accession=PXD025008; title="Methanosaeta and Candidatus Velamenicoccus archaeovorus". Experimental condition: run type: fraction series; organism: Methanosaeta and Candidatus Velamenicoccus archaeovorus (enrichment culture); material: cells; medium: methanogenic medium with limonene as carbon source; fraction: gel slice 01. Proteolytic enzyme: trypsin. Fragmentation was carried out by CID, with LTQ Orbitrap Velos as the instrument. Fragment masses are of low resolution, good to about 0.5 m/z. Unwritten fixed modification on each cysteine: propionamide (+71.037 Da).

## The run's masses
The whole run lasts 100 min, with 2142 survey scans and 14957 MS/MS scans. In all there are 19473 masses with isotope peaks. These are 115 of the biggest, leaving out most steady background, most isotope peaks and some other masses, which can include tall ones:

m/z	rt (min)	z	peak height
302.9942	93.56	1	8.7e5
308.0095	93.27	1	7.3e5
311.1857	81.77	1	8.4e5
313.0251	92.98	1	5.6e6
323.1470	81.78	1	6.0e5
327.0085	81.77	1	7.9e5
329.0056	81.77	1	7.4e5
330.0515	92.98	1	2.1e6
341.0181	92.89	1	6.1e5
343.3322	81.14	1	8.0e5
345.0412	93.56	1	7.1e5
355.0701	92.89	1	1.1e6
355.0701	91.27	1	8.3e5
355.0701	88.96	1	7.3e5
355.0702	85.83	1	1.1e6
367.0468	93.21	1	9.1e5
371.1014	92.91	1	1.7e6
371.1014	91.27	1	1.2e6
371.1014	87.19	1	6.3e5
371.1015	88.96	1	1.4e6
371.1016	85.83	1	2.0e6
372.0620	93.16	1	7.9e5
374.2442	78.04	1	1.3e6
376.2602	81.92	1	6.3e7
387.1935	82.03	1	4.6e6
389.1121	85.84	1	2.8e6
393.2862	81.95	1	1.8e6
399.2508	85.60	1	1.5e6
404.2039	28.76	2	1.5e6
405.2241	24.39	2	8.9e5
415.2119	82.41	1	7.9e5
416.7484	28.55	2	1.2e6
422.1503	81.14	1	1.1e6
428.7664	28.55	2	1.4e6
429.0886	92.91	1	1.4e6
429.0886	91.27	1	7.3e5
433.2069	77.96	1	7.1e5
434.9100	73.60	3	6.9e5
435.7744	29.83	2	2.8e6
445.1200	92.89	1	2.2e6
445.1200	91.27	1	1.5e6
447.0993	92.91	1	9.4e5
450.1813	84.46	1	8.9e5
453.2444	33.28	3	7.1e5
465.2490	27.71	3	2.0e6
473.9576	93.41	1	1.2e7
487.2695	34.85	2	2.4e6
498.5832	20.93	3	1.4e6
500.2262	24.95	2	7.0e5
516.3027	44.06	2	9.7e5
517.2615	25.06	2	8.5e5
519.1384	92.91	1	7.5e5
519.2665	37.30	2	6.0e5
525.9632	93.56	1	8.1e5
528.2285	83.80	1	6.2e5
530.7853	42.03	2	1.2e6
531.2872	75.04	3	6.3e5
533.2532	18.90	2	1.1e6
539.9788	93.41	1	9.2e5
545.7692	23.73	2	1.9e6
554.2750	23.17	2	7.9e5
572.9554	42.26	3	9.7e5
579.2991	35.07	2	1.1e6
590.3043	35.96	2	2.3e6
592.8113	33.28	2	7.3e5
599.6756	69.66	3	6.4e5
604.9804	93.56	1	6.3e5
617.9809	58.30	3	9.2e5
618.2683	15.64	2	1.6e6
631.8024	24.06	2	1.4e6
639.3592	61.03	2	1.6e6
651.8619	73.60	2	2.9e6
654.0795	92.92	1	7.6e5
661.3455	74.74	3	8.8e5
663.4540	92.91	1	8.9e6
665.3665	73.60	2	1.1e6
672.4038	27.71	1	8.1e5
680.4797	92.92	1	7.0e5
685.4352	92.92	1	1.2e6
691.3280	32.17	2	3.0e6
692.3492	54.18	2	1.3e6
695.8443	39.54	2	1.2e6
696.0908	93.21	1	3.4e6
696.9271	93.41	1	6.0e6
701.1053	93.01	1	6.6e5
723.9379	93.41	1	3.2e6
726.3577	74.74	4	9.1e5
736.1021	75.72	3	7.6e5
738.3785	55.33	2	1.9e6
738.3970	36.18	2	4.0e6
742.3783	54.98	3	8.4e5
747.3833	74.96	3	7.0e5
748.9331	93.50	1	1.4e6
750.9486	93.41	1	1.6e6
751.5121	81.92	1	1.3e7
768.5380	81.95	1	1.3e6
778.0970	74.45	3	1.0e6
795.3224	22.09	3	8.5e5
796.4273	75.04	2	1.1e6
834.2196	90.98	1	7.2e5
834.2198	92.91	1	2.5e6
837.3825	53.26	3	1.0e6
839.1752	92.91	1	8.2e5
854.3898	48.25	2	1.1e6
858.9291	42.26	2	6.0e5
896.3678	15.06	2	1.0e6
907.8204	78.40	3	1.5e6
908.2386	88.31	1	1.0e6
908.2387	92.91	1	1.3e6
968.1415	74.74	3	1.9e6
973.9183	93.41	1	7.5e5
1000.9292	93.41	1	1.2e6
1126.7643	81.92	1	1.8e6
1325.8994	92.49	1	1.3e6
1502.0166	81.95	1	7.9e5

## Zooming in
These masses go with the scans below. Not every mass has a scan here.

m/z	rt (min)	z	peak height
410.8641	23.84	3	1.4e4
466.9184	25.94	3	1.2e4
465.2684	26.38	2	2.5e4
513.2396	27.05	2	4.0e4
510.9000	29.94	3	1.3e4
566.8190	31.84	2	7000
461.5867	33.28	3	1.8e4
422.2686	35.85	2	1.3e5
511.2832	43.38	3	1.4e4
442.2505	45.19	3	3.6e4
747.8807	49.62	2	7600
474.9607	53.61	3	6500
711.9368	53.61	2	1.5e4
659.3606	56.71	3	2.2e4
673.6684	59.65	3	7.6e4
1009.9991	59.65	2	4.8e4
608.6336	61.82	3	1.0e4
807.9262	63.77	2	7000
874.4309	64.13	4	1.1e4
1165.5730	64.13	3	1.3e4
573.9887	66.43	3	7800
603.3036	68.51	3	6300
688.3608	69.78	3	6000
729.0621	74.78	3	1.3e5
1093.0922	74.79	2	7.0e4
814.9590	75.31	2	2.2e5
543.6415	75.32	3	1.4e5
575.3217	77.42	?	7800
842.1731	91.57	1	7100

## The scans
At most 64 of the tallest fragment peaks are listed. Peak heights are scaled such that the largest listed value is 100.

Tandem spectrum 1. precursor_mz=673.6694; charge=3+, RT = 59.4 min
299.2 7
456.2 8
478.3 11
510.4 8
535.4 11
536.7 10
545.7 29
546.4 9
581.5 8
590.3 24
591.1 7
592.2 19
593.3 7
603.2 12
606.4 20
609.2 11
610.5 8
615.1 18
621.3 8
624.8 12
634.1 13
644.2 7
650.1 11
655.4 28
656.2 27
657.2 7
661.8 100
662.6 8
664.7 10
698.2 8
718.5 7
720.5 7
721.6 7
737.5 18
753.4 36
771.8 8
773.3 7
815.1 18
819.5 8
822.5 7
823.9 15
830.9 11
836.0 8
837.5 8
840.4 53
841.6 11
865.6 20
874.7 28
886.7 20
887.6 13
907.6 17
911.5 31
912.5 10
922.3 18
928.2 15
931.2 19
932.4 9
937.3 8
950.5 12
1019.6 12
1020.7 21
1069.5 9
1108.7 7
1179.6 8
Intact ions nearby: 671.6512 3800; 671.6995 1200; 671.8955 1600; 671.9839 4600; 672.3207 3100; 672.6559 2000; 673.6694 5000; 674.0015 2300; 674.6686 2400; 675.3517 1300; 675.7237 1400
Peak identities:
478.3 → y4
606.4 → y5 +Q
753.4 → y6 +F
840.4 → y7 +S
911.5 → y8 +A
1069.5 → y10 +SA
535.4 → y10²⁺
773.3 → y14²⁺
823.9 → y15²⁺ +T
874.7 → y16²⁺ +T
931.2 → y17²⁺ +L
603.2 → b6
837.5 → b8 +SF
950.5 → b9 +I
1108.7 → b11 +SA
1179.6 → b12 +A
590.3 → b12²⁺
634.1 → b13²⁺ +S
836.0 → b16²⁺ +FQE
886.7 → b17²⁺ +T
937.3 → b18²⁺ +T
822.5 → y7-H2O
865.6 → y16-H2O²⁺
819.5 → b8-H2O
510.4 → b10-H2O²⁺
581.5 → b12-H2O²⁺
624.8 → b13-H2O²⁺
841.6 → y7 M+1
912.5 → y8 M+1
ID: ASLTTESFISAASFQETTK (99%)

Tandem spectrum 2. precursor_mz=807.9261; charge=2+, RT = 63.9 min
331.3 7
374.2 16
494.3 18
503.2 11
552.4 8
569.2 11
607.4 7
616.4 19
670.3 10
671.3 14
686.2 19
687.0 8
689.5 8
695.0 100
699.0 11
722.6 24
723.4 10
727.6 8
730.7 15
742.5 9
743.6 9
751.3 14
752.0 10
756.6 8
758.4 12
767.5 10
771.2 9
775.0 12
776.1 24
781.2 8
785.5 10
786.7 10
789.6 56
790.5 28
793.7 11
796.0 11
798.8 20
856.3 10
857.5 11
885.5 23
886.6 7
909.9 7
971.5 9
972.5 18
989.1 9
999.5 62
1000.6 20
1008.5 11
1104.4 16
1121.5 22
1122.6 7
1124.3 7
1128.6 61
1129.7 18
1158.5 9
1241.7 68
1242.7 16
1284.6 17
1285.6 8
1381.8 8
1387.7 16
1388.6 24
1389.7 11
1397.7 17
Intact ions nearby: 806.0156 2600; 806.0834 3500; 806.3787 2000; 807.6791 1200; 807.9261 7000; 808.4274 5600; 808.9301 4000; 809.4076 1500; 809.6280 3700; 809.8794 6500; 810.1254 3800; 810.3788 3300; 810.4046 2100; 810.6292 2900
Peak identities:
331.3 → y3 +IAK
494.3 → y4 +Y
607.4 → y5 +I
885.5 → y7 +YD
999.5 → y8 +N
1128.6 → y9 +E
1241.7 → y10 +L
1388.6 → y11 +M(ox)
695.0 → y11²⁺
751.3 → y12²⁺ +L
374.2 → b3 +ILM(ox)
616.4 → b5 +LE
1008.5 → b8 +NYD
1121.5 → b9 +I
1284.6 → b10 +Y
1397.7 → b11 +I
886.6 → y7 M+1
1000.6 → y8 M+1
1122.6 → b9 M+1
1129.7 → y9 M+1
1242.7 → y10 M+1
1285.6 → b10 M+1
1389.7 → y11 M+1
ID: ILM(ox)LENYDIYIAK (99%)

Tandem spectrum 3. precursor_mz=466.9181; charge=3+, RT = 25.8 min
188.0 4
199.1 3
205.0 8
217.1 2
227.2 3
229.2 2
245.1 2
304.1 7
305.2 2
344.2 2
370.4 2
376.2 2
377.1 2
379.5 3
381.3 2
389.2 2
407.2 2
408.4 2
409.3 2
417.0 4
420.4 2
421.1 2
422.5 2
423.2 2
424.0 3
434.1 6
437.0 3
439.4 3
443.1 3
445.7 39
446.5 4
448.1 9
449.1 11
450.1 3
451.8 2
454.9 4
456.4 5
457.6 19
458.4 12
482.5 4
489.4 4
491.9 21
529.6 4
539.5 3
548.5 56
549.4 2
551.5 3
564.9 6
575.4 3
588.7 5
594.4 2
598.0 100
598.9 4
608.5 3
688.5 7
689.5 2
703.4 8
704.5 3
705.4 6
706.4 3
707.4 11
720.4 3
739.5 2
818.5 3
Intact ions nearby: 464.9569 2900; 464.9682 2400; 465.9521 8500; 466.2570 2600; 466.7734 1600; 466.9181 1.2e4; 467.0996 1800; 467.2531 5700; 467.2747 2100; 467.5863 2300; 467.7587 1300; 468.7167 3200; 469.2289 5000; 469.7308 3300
Peak identities:
381.3 → y3 +PHK
491.9 → y10²⁺
548.5 → y11²⁺ +L
598.0 → y12²⁺ +V
448.1 → y13³⁺ +M(ox)
205.0 → b2 +GM(ox)
304.1 → b3 +V
ID: GM(ox)VLAATGSITPHK (99%)

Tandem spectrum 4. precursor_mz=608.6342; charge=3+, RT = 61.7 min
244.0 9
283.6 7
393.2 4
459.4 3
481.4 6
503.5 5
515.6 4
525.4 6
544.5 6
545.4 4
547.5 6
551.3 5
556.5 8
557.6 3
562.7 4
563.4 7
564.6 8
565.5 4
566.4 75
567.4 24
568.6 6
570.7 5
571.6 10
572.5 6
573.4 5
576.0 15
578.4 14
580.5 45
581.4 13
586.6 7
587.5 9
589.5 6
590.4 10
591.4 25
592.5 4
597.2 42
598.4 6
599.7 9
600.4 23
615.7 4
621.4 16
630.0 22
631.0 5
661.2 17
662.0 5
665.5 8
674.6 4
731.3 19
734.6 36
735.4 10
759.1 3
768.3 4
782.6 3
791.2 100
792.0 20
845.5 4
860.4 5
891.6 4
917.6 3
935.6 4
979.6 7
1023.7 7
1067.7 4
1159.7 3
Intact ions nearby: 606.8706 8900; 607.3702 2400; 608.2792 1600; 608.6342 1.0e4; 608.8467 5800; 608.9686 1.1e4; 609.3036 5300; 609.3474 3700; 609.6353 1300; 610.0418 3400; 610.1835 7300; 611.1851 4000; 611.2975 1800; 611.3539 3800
Peak identities:
566.4 → y4
665.5 → y5 +V
576.0 → y9²⁺
661.2 → y11²⁺ +GL
734.6 → y12²⁺ +M(ox)
791.2 → y13²⁺ +L
244.0 → b2 +DQ
1159.7 → b10
580.5 → b10²⁺
630.0 → b11²⁺ +V
571.6 → b10-H2O²⁺
567.4 → y4 M+1
ID: DQLM(ox)GLHYNAVPFFR (99%)

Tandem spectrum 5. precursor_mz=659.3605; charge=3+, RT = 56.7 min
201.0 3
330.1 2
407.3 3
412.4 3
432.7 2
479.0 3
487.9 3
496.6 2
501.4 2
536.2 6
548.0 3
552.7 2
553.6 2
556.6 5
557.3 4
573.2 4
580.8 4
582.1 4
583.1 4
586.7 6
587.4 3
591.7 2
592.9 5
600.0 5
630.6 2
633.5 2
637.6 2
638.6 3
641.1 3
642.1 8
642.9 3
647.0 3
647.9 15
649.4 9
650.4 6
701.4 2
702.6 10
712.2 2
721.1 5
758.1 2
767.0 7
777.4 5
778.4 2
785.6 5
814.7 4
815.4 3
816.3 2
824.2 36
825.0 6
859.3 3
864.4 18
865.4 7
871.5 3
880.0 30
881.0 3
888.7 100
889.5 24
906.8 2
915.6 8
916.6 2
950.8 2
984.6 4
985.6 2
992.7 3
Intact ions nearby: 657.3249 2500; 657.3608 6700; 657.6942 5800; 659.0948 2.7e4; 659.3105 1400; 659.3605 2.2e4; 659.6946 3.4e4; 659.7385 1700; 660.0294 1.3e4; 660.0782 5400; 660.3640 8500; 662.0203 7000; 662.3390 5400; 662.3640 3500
Peak identities:
407.3 → y3 +FLK
536.2 → y4 +E
649.4 → y5 +I
777.4 → y6 +Q
864.4 → y7 +S
992.7 → y8 +Q
638.6 → y11²⁺ +LGL
702.6 → y12²⁺ +K
767.0 → y13²⁺ +E
824.2 → y14²⁺ +N
888.7 → y15²⁺ +E
201.0 → b2 +SL
573.2 → b5 +ENE
871.5 → b8 +KLG
984.6 → b9 +L
721.1 → b13²⁺
785.6 → b14²⁺ +E
915.6 → b16²⁺ +FL
778.4 → y6 M+1
865.4 → y7 M+1
985.6 → b9 M+1
ID: SLENEKLGLQSQIEFLK (99%)

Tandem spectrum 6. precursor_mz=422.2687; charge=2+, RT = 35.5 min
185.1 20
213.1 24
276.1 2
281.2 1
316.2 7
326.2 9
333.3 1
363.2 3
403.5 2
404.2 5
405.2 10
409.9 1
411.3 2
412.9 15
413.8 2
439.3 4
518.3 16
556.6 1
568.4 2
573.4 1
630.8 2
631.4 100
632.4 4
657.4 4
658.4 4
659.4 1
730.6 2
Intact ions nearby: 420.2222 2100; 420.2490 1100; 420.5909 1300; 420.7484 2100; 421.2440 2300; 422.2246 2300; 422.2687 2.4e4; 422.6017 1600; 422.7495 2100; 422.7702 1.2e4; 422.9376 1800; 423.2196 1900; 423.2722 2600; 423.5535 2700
Peak identities:
276.1 → y2 +TR
405.2 → y3 +E
518.3 → y4 +I
631.4 → y5 +L
316.2 → y5²⁺
730.6 → y6 +V
213.1 → b2 +LV
326.2 → b3 +L
439.3 → b4 +I
568.4 → b5 +E
185.1 → a2
411.3 → a4
412.9 → p-H2O²⁺
632.4 → y5 M+1
ID: LVLIETR (99%)

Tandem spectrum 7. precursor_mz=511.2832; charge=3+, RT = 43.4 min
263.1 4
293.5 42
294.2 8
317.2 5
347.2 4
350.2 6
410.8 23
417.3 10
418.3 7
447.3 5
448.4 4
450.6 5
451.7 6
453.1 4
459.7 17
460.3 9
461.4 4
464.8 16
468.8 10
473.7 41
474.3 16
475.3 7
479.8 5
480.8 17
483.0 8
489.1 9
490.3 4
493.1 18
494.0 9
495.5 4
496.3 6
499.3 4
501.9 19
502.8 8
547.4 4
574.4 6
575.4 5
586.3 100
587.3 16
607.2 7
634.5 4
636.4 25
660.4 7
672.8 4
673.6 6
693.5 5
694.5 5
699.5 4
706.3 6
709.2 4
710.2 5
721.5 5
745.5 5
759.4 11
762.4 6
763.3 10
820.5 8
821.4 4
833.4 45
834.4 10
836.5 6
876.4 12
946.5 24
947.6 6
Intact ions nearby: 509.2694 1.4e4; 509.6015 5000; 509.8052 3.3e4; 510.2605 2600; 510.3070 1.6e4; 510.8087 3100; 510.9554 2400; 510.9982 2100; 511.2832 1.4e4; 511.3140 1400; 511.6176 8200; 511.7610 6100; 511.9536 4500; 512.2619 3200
Peak identities:
489.1 → y5
293.5 → y6²⁺ +P
699.5 → y7 +I
350.2 → y7²⁺
833.4 → b7
417.3 → b7²⁺
946.5 → b8 +I
693.5 → b13²⁺
464.8 → b8-H2O²⁺
473.7 → b8²⁺ or y13³⁺
834.4 → b7 M+1
947.6 → b8 M+1
ID: LFTKEDVIPAGVDK (99%)

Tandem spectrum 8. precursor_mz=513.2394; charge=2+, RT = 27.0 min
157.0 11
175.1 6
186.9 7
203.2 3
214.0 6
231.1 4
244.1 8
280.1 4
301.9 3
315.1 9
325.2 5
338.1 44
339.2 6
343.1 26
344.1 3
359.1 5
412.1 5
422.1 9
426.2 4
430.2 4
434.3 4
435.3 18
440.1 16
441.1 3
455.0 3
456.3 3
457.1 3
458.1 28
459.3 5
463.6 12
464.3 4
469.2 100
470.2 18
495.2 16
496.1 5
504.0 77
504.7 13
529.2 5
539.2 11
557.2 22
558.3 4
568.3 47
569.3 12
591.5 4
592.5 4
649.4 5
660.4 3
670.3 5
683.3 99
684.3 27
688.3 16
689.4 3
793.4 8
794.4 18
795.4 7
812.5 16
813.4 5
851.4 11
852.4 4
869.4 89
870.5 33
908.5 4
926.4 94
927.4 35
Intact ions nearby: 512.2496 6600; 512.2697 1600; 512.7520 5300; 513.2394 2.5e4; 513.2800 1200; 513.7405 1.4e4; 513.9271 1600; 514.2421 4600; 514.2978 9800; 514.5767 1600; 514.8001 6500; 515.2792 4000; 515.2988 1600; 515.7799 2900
Peak identities:
175.1 → y1 +R
338.1 → y2 +Y
469.2 → y3 +M
568.3 → y4 +V
683.3 → y5 +D
812.5 → y6 +E
869.4 → y7 +G
435.3 → y7²⁺
926.4 → y8 +G
463.6 → y8²⁺
157.0 → b2 +VG
214.0 → b3 +G
343.1 → b4 +E
458.1 → b5 +D
557.2 → b6 +V
688.3 → b7 +M
851.4 → b8 +Y
794.4 → y6-H2O
908.5 → y8-H2O
325.2 → b4-H2O
440.1 → b5-H2O
539.2 → b6-H2O
670.3 → b7-H2O
315.1 → a4
430.2 → a5
529.2 → a6
504.0 → p-H2O²⁺
441.1 → b5-H2O M+1
459.3 → b5 M+1
470.2 → y3 M+1
558.3 → b6 M+1
569.3 → y4 M+1
684.3 → y5 M+1
689.4 → b7 M+1
813.4 → y6 M+1
870.5 → y7 M+1
927.4 → y8 M+1
ID: VGGEDVMYR (99%)

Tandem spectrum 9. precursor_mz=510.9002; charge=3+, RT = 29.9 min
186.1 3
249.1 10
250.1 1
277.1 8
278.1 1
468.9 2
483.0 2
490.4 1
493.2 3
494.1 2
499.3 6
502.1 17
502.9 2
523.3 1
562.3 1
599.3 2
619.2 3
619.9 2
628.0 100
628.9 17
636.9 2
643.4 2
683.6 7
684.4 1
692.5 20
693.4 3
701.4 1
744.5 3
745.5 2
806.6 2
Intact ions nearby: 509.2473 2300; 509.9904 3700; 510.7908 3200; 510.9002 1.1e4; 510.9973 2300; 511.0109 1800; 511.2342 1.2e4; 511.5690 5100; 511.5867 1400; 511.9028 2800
Peak identities:
628.0 → y10²⁺
692.5 → y11²⁺ +E
277.1 → b2 +FE
249.1 → a2
ID: FEGNNYSEEWKK (90%)

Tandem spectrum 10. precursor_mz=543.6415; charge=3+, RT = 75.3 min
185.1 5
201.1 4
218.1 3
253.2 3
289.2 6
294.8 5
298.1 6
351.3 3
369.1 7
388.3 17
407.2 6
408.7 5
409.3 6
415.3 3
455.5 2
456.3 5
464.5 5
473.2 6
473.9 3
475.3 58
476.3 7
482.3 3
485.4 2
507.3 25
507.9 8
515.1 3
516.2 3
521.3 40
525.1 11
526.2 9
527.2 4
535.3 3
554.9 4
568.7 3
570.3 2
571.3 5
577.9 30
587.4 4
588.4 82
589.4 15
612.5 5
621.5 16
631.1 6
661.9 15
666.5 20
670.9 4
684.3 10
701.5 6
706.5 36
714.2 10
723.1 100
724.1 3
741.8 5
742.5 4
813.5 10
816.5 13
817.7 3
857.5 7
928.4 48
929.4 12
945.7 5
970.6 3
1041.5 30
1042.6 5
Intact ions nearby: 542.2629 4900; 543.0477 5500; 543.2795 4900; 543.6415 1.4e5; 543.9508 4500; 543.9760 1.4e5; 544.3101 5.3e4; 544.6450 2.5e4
Peak identities:
218.1 → y2 +AK
289.2 → y3 +A
388.3 → y4 +V
475.3 → y5 +S
588.4 → y6 +L
701.5 → y7 +I
816.5 → y8 +D
408.7 → y8²⁺
473.2 → y9²⁺ +E
587.4 → y11²⁺ +DI
723.1 → y14²⁺ +LAS
185.1 → b2 +AL
298.1 → b3 +L
456.3 → b5 +AS
684.3 → b7 +DI
813.5 → b8 +E
407.2 → b8²⁺
928.4 → b9 +D
1041.5 → b10 +I
521.3 → b10²⁺
577.9 → b11²⁺ +L
621.5 → b12²⁺ +S
670.9 → b13²⁺ +V
706.5 → b14²⁺ +A
201.1 → y2-NH3
570.3 → y6-H2O
714.2 → y14-H2O²⁺
661.9 → b13-H2O²⁺
666.5 → y13²⁺ or b7-H2O
476.3 → y5 M+1
589.4 → y6 M+1
817.7 → y8 M+1
929.4 → b9 M+1
1042.6 → b10 M+1
ID: ALLASDIEDILSVAAK (99%)

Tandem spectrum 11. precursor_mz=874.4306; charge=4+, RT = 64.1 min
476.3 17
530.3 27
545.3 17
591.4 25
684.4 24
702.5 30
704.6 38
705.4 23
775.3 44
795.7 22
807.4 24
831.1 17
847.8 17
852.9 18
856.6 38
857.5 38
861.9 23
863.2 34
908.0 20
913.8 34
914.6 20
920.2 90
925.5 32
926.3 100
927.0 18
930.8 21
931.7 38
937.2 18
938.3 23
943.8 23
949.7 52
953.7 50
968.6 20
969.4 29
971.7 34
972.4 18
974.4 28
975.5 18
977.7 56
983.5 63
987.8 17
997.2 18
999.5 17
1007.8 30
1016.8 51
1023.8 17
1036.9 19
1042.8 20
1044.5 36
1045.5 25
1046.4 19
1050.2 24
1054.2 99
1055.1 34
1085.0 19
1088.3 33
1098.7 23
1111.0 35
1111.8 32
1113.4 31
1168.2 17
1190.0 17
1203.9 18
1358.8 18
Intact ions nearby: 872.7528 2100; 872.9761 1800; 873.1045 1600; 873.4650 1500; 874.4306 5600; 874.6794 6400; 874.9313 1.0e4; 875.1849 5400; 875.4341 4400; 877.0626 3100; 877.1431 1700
Peak identities:
476.3 → y5
591.4 → y6 +D
704.6 → y7 +I
775.3 → y8 +A
974.4 → y10 +AQ
831.1 → y16²⁺
997.2 → y20²⁺
1054.2 → y21²⁺ +N
931.7 → b9
530.3 → b5-H2O
702.5 → b7-H2O
795.7 → y15²⁺ or b16²⁺
953.7 → y19²⁺ or b20²⁺
1111.0 → y22²⁺ or b23²⁺
975.5 → y10 M+1
ID: SFITVTAPNGGETINSGSTATITWNAQAIDGNTGK (90%)

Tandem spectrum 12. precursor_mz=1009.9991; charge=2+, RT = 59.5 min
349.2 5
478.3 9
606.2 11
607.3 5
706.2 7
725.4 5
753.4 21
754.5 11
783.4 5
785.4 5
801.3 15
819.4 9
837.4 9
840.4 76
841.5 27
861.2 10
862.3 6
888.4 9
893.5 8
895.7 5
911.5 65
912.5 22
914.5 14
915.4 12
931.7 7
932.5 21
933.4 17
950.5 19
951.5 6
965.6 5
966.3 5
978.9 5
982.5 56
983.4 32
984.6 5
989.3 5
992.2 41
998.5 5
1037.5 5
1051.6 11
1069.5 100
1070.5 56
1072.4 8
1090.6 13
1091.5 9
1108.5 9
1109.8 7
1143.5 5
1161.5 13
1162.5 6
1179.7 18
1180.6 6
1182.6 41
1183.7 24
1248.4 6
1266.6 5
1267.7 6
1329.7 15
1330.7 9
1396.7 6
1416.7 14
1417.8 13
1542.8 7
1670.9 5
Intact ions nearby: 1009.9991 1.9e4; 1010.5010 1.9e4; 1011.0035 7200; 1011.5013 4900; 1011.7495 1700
Same neutral mass as scan 1, at another charge and at about the same time. The peaks in common include scan 1's b11, b12, y4, y5, y6, y7, y8 and y10.
Peak identities:
349.2 → y3 +TTK
478.3 → y4 +E
606.2 → y5 +Q
753.4 → y6 +F
840.4 → y7 +S
911.5 → y8 +A
982.5 → y9 +A
1069.5 → y10 +S
1182.6 → y11 +I
1329.7 → y12 +F
1416.7 → y13 +S
837.4 → b8
950.5 → b9 +I
1037.5 → b10 +S
1108.5 → b11 +A
1179.7 → b12 +A
1266.6 → b13 +S
1670.9 → b16 +FQE
893.5 → y8-H2O
819.4 → b8-H2O
932.5 → b9-H2O
1090.6 → b11-H2O
1161.5 → b12-H2O
1396.7 → b14-NH3
607.3 → y5 M+1
754.5 → y6 M+1
841.5 → y7 M+1
912.5 → y8 M+1
951.5 → b9 M+1
983.4 → y9 M+1
1070.5 → y10 M+1
1091.5 → b11-H2O M+1
1162.5 → b12-H2O M+1
1180.6 → b12 M+1
1183.7 → y11 M+1
1330.7 → y12 M+1
1417.8 → y13 M+1
ID: ASLTTESFISAASFQETTK (99%)

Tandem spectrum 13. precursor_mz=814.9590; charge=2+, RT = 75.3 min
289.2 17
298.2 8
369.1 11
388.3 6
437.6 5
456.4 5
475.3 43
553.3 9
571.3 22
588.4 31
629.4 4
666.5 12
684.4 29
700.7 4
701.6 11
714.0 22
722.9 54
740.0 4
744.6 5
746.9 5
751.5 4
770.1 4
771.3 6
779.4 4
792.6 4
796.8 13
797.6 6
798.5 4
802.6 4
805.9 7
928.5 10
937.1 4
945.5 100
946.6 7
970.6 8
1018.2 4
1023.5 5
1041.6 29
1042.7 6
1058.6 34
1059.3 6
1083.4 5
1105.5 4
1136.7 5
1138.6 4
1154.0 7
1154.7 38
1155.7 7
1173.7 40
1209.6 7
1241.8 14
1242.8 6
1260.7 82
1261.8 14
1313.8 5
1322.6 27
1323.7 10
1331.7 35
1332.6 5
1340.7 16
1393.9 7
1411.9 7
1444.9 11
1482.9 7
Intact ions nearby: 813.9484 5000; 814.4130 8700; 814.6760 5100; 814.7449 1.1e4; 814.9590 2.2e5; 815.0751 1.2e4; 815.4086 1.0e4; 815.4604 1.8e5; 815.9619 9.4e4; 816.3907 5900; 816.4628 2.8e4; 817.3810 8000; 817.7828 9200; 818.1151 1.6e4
Same neutral mass as scan 10, in a different charge state and at about the same time. The peaks in common include scan 10's b9, b10, y3, y4, y5, y6, y7 and y14²⁺.
Peak identities:
289.2 → y3 +AAK
388.3 → y4 +V
475.3 → y5 +S
588.4 → y6 +L
701.6 → y7 +I
945.5 → y9 +ED
1058.6 → y10 +I
1173.7 → y11 +D
1260.7 → y12 +S
1331.7 → y13 +A
1444.9 → y14 +L
722.9 → y14²⁺
779.4 → y15²⁺ +L
298.2 → b3 +ALL
369.1 → b4 +A
456.4 → b5 +S
571.3 → b6 +D
684.4 → b7 +I
928.5 → b9 +ED
1041.6 → b10 +I
1154.7 → b11 +L
1241.8 → b12 +S
1340.7 → b13 +V
1482.9 → b15 +AA
1313.8 → y13-H2O
714.0 → y14-H2O²⁺
553.3 → b6-H2O
1023.5 → b10-H2O
1136.7 → b11-H2O
1322.6 → b13-H2O
1393.9 → b14-H2O
666.5 → b7-H2O or y13²⁺
946.6 → y9 M+1
1042.7 → b10 M+1
1261.8 → y12 M+1
1323.7 → b13-H2O M+1
1332.6 → y13 M+1
ID: ALLASDIEDILSVAAK (99%)

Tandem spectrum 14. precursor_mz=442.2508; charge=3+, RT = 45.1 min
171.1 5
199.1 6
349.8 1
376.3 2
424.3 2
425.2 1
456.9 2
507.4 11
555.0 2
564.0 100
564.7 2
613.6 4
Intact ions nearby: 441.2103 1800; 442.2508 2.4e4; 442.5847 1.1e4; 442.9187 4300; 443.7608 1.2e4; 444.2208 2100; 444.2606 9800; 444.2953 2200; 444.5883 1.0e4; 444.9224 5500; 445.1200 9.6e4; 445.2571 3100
Peak identities:
507.4 → y8²⁺
564.0 → y9²⁺ +I
376.3 → y9³⁺
613.6 → y10²⁺ +V
199.1 → b2 +VV
555.0 → y9-H2O²⁺
171.1 → a2
ID: VVITVDGFYRR (99%)

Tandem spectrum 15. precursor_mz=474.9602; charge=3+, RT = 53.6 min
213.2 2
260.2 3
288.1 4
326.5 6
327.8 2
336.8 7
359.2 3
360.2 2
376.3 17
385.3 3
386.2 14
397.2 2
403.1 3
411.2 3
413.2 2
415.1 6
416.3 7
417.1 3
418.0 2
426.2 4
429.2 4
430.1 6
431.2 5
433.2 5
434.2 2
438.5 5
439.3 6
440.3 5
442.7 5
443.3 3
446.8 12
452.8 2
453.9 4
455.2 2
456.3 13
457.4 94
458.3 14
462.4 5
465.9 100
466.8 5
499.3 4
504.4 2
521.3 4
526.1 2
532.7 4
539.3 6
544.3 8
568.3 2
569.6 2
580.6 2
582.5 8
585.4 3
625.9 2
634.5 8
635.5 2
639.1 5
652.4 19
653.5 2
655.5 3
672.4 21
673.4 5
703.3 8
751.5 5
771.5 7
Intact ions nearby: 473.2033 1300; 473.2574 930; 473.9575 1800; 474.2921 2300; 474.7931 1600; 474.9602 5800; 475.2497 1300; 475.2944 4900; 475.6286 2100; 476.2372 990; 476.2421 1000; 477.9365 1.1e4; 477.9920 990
Peak identities:
260.2 → y2 +LK
359.2 → y3 +V
416.3 → y4 +G
544.3 → y5 +Q
672.4 → y6 +Q
771.5 → y7 +V
386.2 → y7²⁺
499.3 → y9²⁺ +IL
585.4 → y11²⁺ +AT
426.2 → b5
539.3 → b6 +I
652.4 → b7 +L
751.5 → b8 +V
376.3 → b8²⁺
582.5 → b12²⁺
521.3 → b6-H2O
417.1 → y4 M+1
653.5 → b7 M+1
673.4 → y6 M+1
ID: GPVATILVQQGVLK (99%)

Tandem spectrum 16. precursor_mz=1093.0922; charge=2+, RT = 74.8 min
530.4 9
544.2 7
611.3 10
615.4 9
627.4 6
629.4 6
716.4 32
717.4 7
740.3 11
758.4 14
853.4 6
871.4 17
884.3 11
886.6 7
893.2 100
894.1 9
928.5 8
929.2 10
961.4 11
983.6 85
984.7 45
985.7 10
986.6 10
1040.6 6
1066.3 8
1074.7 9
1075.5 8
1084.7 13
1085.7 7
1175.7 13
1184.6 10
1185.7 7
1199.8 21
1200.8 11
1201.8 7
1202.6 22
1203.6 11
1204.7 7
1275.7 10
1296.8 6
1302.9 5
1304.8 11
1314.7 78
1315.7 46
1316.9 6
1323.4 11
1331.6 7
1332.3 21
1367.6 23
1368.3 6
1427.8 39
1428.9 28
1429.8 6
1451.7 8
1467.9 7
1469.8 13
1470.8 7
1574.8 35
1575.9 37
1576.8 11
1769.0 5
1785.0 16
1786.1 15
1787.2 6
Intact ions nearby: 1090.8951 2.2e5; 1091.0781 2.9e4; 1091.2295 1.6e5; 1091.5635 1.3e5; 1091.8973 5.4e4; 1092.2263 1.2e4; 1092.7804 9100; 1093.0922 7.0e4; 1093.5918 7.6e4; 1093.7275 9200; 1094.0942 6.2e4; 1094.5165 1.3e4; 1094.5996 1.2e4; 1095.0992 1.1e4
Peak identities:
530.4 → y4
629.4 → y5 +V
716.4 → y6 +S
886.6 → y8 +GI
983.6 → y9 +P
1084.7 → y10 +T
1199.8 → y11 +D
1314.7 → y12 +D
1427.8 → y13 +I
1574.8 → y14 +F
1785.0 → y16 +PI
893.2 → y16²⁺
928.5 → y17²⁺ +A
611.3 → b6
758.4 → b7 +F
871.4 → b8 +I
986.6 → b9 +D
1202.6 → b11 +DT
1469.8 → b14 +PGI
1769.0 → b17 +SVL
1296.8 → y12-H2O
740.3 → b7-H2O
853.4 → b8-H2O
1184.6 → b11-H2O
1451.7 → b14-H2O
717.4 → y6 M+1
984.7 → y9 M+1
1085.7 → y10 M+1
1185.7 → b11-H2O M+1
1200.8 → y11 M+1
1203.6 → b11 M+1
1315.7 → y12 M+1
1428.9 → y13 M+1
1470.8 → b14 M+1
1575.9 → y14 M+1
1786.1 → y16 M+1
ID: LSEAPIFIDDTPGISVLELR (99%)

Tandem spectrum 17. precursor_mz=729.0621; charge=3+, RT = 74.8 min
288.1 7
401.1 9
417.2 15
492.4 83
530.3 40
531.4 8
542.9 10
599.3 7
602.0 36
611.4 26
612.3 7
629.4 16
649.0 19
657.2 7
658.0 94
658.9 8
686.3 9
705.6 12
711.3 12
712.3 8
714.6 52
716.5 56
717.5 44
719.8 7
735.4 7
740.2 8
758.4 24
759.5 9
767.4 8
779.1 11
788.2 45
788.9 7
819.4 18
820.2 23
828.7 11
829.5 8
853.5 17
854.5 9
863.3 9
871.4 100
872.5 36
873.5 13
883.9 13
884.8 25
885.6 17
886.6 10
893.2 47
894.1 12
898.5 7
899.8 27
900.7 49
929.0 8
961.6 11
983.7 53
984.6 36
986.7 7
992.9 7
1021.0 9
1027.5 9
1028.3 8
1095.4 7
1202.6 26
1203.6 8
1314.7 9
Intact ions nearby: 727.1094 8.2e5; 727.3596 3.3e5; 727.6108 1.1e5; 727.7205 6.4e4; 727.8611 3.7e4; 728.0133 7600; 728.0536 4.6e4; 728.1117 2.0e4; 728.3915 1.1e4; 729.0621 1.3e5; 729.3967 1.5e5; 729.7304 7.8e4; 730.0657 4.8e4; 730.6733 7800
Same neutral mass as scan 16, at another charge and at about the same time. The peaks in common include that scan's b9, b11, y4, y5, y6, y9, y12 and y16²⁺.
Peak identities:
288.1 → y2 +LR
417.2 → y3 +E
530.3 → y4 +L
629.4 → y5 +V
716.5 → y6 +S
829.5 → y7 +I
983.7 → y9 +PG
492.4 → y9²⁺
542.9 → y10²⁺ +T
1314.7 → y12 +DD
658.0 → y12²⁺
714.6 → y13²⁺ +I
788.2 → y14²⁺ +F
893.2 → y16²⁺ +PI
992.9 → y18²⁺ +EA
401.1 → b4
611.4 → b6 +PI
758.4 → b7 +F
871.4 → b8 +I
986.7 → b9 +D
1202.6 → b11 +DT
602.0 → b11²⁺
735.4 → b14²⁺ +PGI
828.7 → b16²⁺ +SV
649.0 → y12-H2O²⁺
705.6 → y13-H2O²⁺
853.5 → b8-H2O
779.1 → b15²⁺ or y14-H2O²⁺
531.4 → y4 M+1
612.3 → b6 M+1
759.5 → b7 M+1
854.5 → b8-H2O M+1
872.5 → b8 M+1
984.6 → y9 M+1
1203.6 → b11 M+1
ID: LSEAPIFIDDTPGISVLELR (99%)

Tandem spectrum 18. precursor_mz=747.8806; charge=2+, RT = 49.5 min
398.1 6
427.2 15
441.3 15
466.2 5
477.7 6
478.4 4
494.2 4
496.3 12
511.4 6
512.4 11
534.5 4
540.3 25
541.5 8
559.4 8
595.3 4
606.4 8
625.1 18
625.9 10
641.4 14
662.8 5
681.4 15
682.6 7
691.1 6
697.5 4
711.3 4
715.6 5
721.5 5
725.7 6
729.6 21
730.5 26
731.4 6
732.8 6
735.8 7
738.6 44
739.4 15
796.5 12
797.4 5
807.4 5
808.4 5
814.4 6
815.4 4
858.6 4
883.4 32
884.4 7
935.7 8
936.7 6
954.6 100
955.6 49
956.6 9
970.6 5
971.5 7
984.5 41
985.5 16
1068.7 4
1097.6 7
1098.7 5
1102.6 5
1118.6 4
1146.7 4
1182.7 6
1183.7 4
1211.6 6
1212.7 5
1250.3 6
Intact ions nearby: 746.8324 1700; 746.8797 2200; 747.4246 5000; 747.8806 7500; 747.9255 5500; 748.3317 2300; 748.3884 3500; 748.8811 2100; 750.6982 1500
Peak identities:
496.3 → y4
681.4 → y6 +GQ
883.4 → y8 +SD
984.5 → y9 +T
1097.6 → y10 +L
1211.6 → y11 +N
662.8 → y12²⁺ +I
511.4 → b5
814.4 → b8 +TSD
1146.7 → b11 +GQF
540.3 → y10-H2O²⁺
494.2 → b5-NH3
595.3 → b6-NH3
796.5 → y7 or b8-H2O
738.6 → p-H2O²⁺
682.6 → y6 M+1
884.4 → y8 M+1
985.5 → y9 M+1
1098.7 → y10 M+1
1212.7 → y11 M+1
ID: LGINLTSDGQFSSR (99%)

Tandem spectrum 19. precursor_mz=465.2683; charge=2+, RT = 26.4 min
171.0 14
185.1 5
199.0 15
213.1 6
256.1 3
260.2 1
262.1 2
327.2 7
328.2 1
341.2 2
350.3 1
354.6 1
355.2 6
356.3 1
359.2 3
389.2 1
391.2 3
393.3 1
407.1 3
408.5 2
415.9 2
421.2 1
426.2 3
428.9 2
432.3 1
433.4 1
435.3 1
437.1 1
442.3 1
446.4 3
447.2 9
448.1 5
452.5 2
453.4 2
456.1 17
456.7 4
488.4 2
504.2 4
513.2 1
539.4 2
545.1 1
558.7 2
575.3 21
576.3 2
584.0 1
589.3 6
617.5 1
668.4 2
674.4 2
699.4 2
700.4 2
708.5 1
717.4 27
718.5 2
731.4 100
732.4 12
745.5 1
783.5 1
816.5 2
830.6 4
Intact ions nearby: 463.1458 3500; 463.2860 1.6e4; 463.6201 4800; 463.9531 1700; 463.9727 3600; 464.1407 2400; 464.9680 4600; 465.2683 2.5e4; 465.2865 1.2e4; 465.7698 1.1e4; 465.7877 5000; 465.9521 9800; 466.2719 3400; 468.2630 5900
Peak identities:
391.2 → y3 +EDK
504.2 → y4 +I
575.3 → y5 +A
674.4 → y6 +V
731.4 → y7 +G
830.6 → y8 +V
415.9 → y8²⁺
199.0 → b2 +VV
256.1 → b3 +G
355.2 → b4 +V
426.2 → b5 +A
539.4 → b6 +I
171.0 → a2
327.2 → a4
456.1 → p-H2O²⁺
356.3 → b4 M+1
576.3 → y5 M+1
732.4 → y7 M+1
ID: VVGVAIEDK (99%)

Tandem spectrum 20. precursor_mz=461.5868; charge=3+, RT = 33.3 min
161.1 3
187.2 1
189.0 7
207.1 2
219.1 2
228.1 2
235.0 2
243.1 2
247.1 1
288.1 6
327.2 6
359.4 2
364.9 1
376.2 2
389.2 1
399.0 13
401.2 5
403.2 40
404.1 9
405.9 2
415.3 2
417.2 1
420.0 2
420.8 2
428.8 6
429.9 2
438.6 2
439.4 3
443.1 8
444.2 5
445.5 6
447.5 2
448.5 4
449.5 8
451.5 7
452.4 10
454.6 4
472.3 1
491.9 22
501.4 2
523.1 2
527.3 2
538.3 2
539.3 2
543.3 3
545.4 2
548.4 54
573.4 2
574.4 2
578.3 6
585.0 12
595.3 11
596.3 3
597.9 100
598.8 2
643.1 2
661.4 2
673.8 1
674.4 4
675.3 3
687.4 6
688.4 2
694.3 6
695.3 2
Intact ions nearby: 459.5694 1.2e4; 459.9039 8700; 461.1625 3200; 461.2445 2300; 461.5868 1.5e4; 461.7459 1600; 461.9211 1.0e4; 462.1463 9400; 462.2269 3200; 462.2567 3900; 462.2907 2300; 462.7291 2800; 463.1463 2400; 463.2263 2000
Relative to scan 3, this peptide measures about 15.99 Da lighter. Recurring here: scan 3's y10²⁺, y11²⁺ and y12²⁺. Moved by the same mass: that scan's b2 to 189.0, b3 to 288.1.
Peak identities:
595.3 → y5
420.8 → y8²⁺ +TGS
491.9 → y10²⁺ +AA
548.4 → y11²⁺ +L
597.9 → y12²⁺ +V
399.0 → y12³⁺
189.0 → b2 +GM
288.1 → b3 +V
401.2 → b4 +L
543.3 → b6 +AA
578.3 → y5-NH3
161.1 → a2
596.3 → y5 M+1
ID: GMVLAATGSITPHK (90%)

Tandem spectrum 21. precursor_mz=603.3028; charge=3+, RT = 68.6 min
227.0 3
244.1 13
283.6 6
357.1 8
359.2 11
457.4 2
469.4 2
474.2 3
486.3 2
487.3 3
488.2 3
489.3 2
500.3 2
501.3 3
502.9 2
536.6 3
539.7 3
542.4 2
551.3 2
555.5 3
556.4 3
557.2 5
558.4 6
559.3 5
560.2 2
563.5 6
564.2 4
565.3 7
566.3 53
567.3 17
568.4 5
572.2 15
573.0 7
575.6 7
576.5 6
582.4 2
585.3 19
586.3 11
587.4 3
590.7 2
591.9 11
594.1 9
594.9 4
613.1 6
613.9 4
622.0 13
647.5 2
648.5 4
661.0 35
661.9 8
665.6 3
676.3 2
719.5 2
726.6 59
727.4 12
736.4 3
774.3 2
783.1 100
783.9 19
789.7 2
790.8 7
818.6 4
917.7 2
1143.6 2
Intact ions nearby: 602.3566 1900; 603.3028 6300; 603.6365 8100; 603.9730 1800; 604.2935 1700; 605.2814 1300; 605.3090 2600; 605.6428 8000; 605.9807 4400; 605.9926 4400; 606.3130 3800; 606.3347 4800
Against scan 4, the neutral mass is about 15.99 Da lighter. The peaks in common include that scan's b2, y4 and y11²⁺. Moved by the same mass, divided by the ion's charge: scan 4's b10 to 1143.6, b10²⁺ to 572.2, b11²⁺ to 622.0, y12²⁺ to 726.6, y13²⁺ to 783.1.
Peak identities:
469.4 → y3 +FFR
566.3 → y4 +P
736.4 → y6 +AV
661.0 → y11²⁺
726.6 → y12²⁺ +M
783.1 → y13²⁺ +L
244.1 → b2 +DQ
357.1 → b3 +L
488.2 → b4 +M
1143.6 → b10
572.2 → b10²⁺
622.0 → b11²⁺ +V
227.0 → b2-NH3
567.3 → y4 M+1
ID: DQLMGLHYNAVPFFR (99%)

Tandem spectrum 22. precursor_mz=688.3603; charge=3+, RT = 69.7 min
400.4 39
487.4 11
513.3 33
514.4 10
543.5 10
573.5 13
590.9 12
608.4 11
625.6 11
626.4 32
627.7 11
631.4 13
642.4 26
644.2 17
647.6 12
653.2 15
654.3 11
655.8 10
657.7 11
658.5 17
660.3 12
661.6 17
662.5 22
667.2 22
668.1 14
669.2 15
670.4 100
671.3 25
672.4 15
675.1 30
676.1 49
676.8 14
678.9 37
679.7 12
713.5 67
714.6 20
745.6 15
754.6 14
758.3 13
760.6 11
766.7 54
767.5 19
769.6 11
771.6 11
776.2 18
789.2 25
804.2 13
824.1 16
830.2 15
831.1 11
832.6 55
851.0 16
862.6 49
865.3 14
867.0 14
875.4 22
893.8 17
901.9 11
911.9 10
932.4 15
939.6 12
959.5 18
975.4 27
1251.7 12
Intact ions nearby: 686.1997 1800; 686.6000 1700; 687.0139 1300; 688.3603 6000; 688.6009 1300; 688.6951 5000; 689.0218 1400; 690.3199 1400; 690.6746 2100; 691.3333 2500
Peak identities:
400.4 → y4
513.3 → y5 +L
626.4 → y6 +I
713.5 → y7 +S
543.5 → y11²⁺
766.7 → y15²⁺
867.0 → y17²⁺ +NS
865.3 → b9
676.1 → b14²⁺
776.2 → b16²⁺ +SI
832.6 → b17²⁺ +L
608.4 → y6-H2O
514.4 → y5 M+1
714.6 → y7 M+1
ID: GGSENSFSVITGDVSILPGVK (99%)

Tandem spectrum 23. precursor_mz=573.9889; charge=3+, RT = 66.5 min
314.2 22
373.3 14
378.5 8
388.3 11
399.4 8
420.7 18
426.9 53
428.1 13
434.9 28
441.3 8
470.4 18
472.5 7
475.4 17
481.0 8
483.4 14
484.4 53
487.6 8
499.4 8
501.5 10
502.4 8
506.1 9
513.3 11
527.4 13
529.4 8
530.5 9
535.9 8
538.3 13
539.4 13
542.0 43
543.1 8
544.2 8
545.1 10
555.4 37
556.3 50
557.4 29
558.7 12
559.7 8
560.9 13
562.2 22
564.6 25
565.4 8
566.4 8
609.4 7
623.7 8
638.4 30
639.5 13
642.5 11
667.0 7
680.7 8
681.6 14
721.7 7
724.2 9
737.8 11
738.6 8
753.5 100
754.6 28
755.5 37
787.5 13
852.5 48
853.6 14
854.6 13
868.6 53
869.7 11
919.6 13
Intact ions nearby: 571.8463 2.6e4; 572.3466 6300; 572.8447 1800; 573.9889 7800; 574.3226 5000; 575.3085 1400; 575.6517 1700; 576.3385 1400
Peak identities:
388.3 → y4
475.4 → y5 +S
638.4 → y6 +Y
852.5 → y8 +VD
426.9 → y8²⁺
483.4 → y9²⁺ +L
527.4 → b5
755.5 → b7 +DI
378.5 → b7²⁺
868.6 → b8 +L
434.9 → b8²⁺
484.4 → b9²⁺ +V
542.0 → b10²⁺ +D
667.0 → b12²⁺ +YS
787.5 → b15²⁺ +AAV
499.4 → a5
753.5 → y7 or y14²⁺
639.5 → y6 M+1
853.6 → y8 M+1
869.7 → b8 M+1
ID: VDKLADILVDYSAAVK (99%)

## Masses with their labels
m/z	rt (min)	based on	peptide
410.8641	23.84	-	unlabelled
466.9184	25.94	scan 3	GM(ox)VLAATGSITPHK
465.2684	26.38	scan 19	VVGVAIEDK
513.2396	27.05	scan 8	VGGEDVMYR
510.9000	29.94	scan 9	FEGNNYSEEWKK
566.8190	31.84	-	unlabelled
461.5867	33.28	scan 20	GMVLAATGSITPHK
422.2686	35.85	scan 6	LVLIETR
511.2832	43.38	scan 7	LFTKEDVIPAGVDK
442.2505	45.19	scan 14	VVITVDGFYRR
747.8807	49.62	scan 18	LGINLTSDGQFSSR
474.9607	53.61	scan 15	GPVATILVQQGVLK
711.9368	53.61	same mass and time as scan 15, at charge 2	GPVATILVQQGVLK
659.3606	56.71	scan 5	SLENEKLGLQSQIEFLK
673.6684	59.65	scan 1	ASLTTESFISAASFQETTK
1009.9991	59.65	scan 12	ASLTTESFISAASFQETTK
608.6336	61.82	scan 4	DQLM(ox)GLHYNAVPFFR
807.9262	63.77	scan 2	ILM(ox)LENYDIYIAK
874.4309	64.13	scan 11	SFITVTAPNGGETINSGSTATITWNAQAIDGNTGK
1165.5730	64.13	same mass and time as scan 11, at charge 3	SFITVTAPNGGETINSGSTATITWNAQAIDGNTGK
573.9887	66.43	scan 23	VDKLADILVDYSAAVK
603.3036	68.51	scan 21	DQLMGLHYNAVPFFR
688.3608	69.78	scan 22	GGSENSFSVITGDVSILPGVK
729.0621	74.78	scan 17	LSEAPIFIDDTPGISVLELR
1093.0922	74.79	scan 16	LSEAPIFIDDTPGISVLELR
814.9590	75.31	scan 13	ALLASDIEDILSVAAK
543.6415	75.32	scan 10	ALLASDIEDILSVAAK
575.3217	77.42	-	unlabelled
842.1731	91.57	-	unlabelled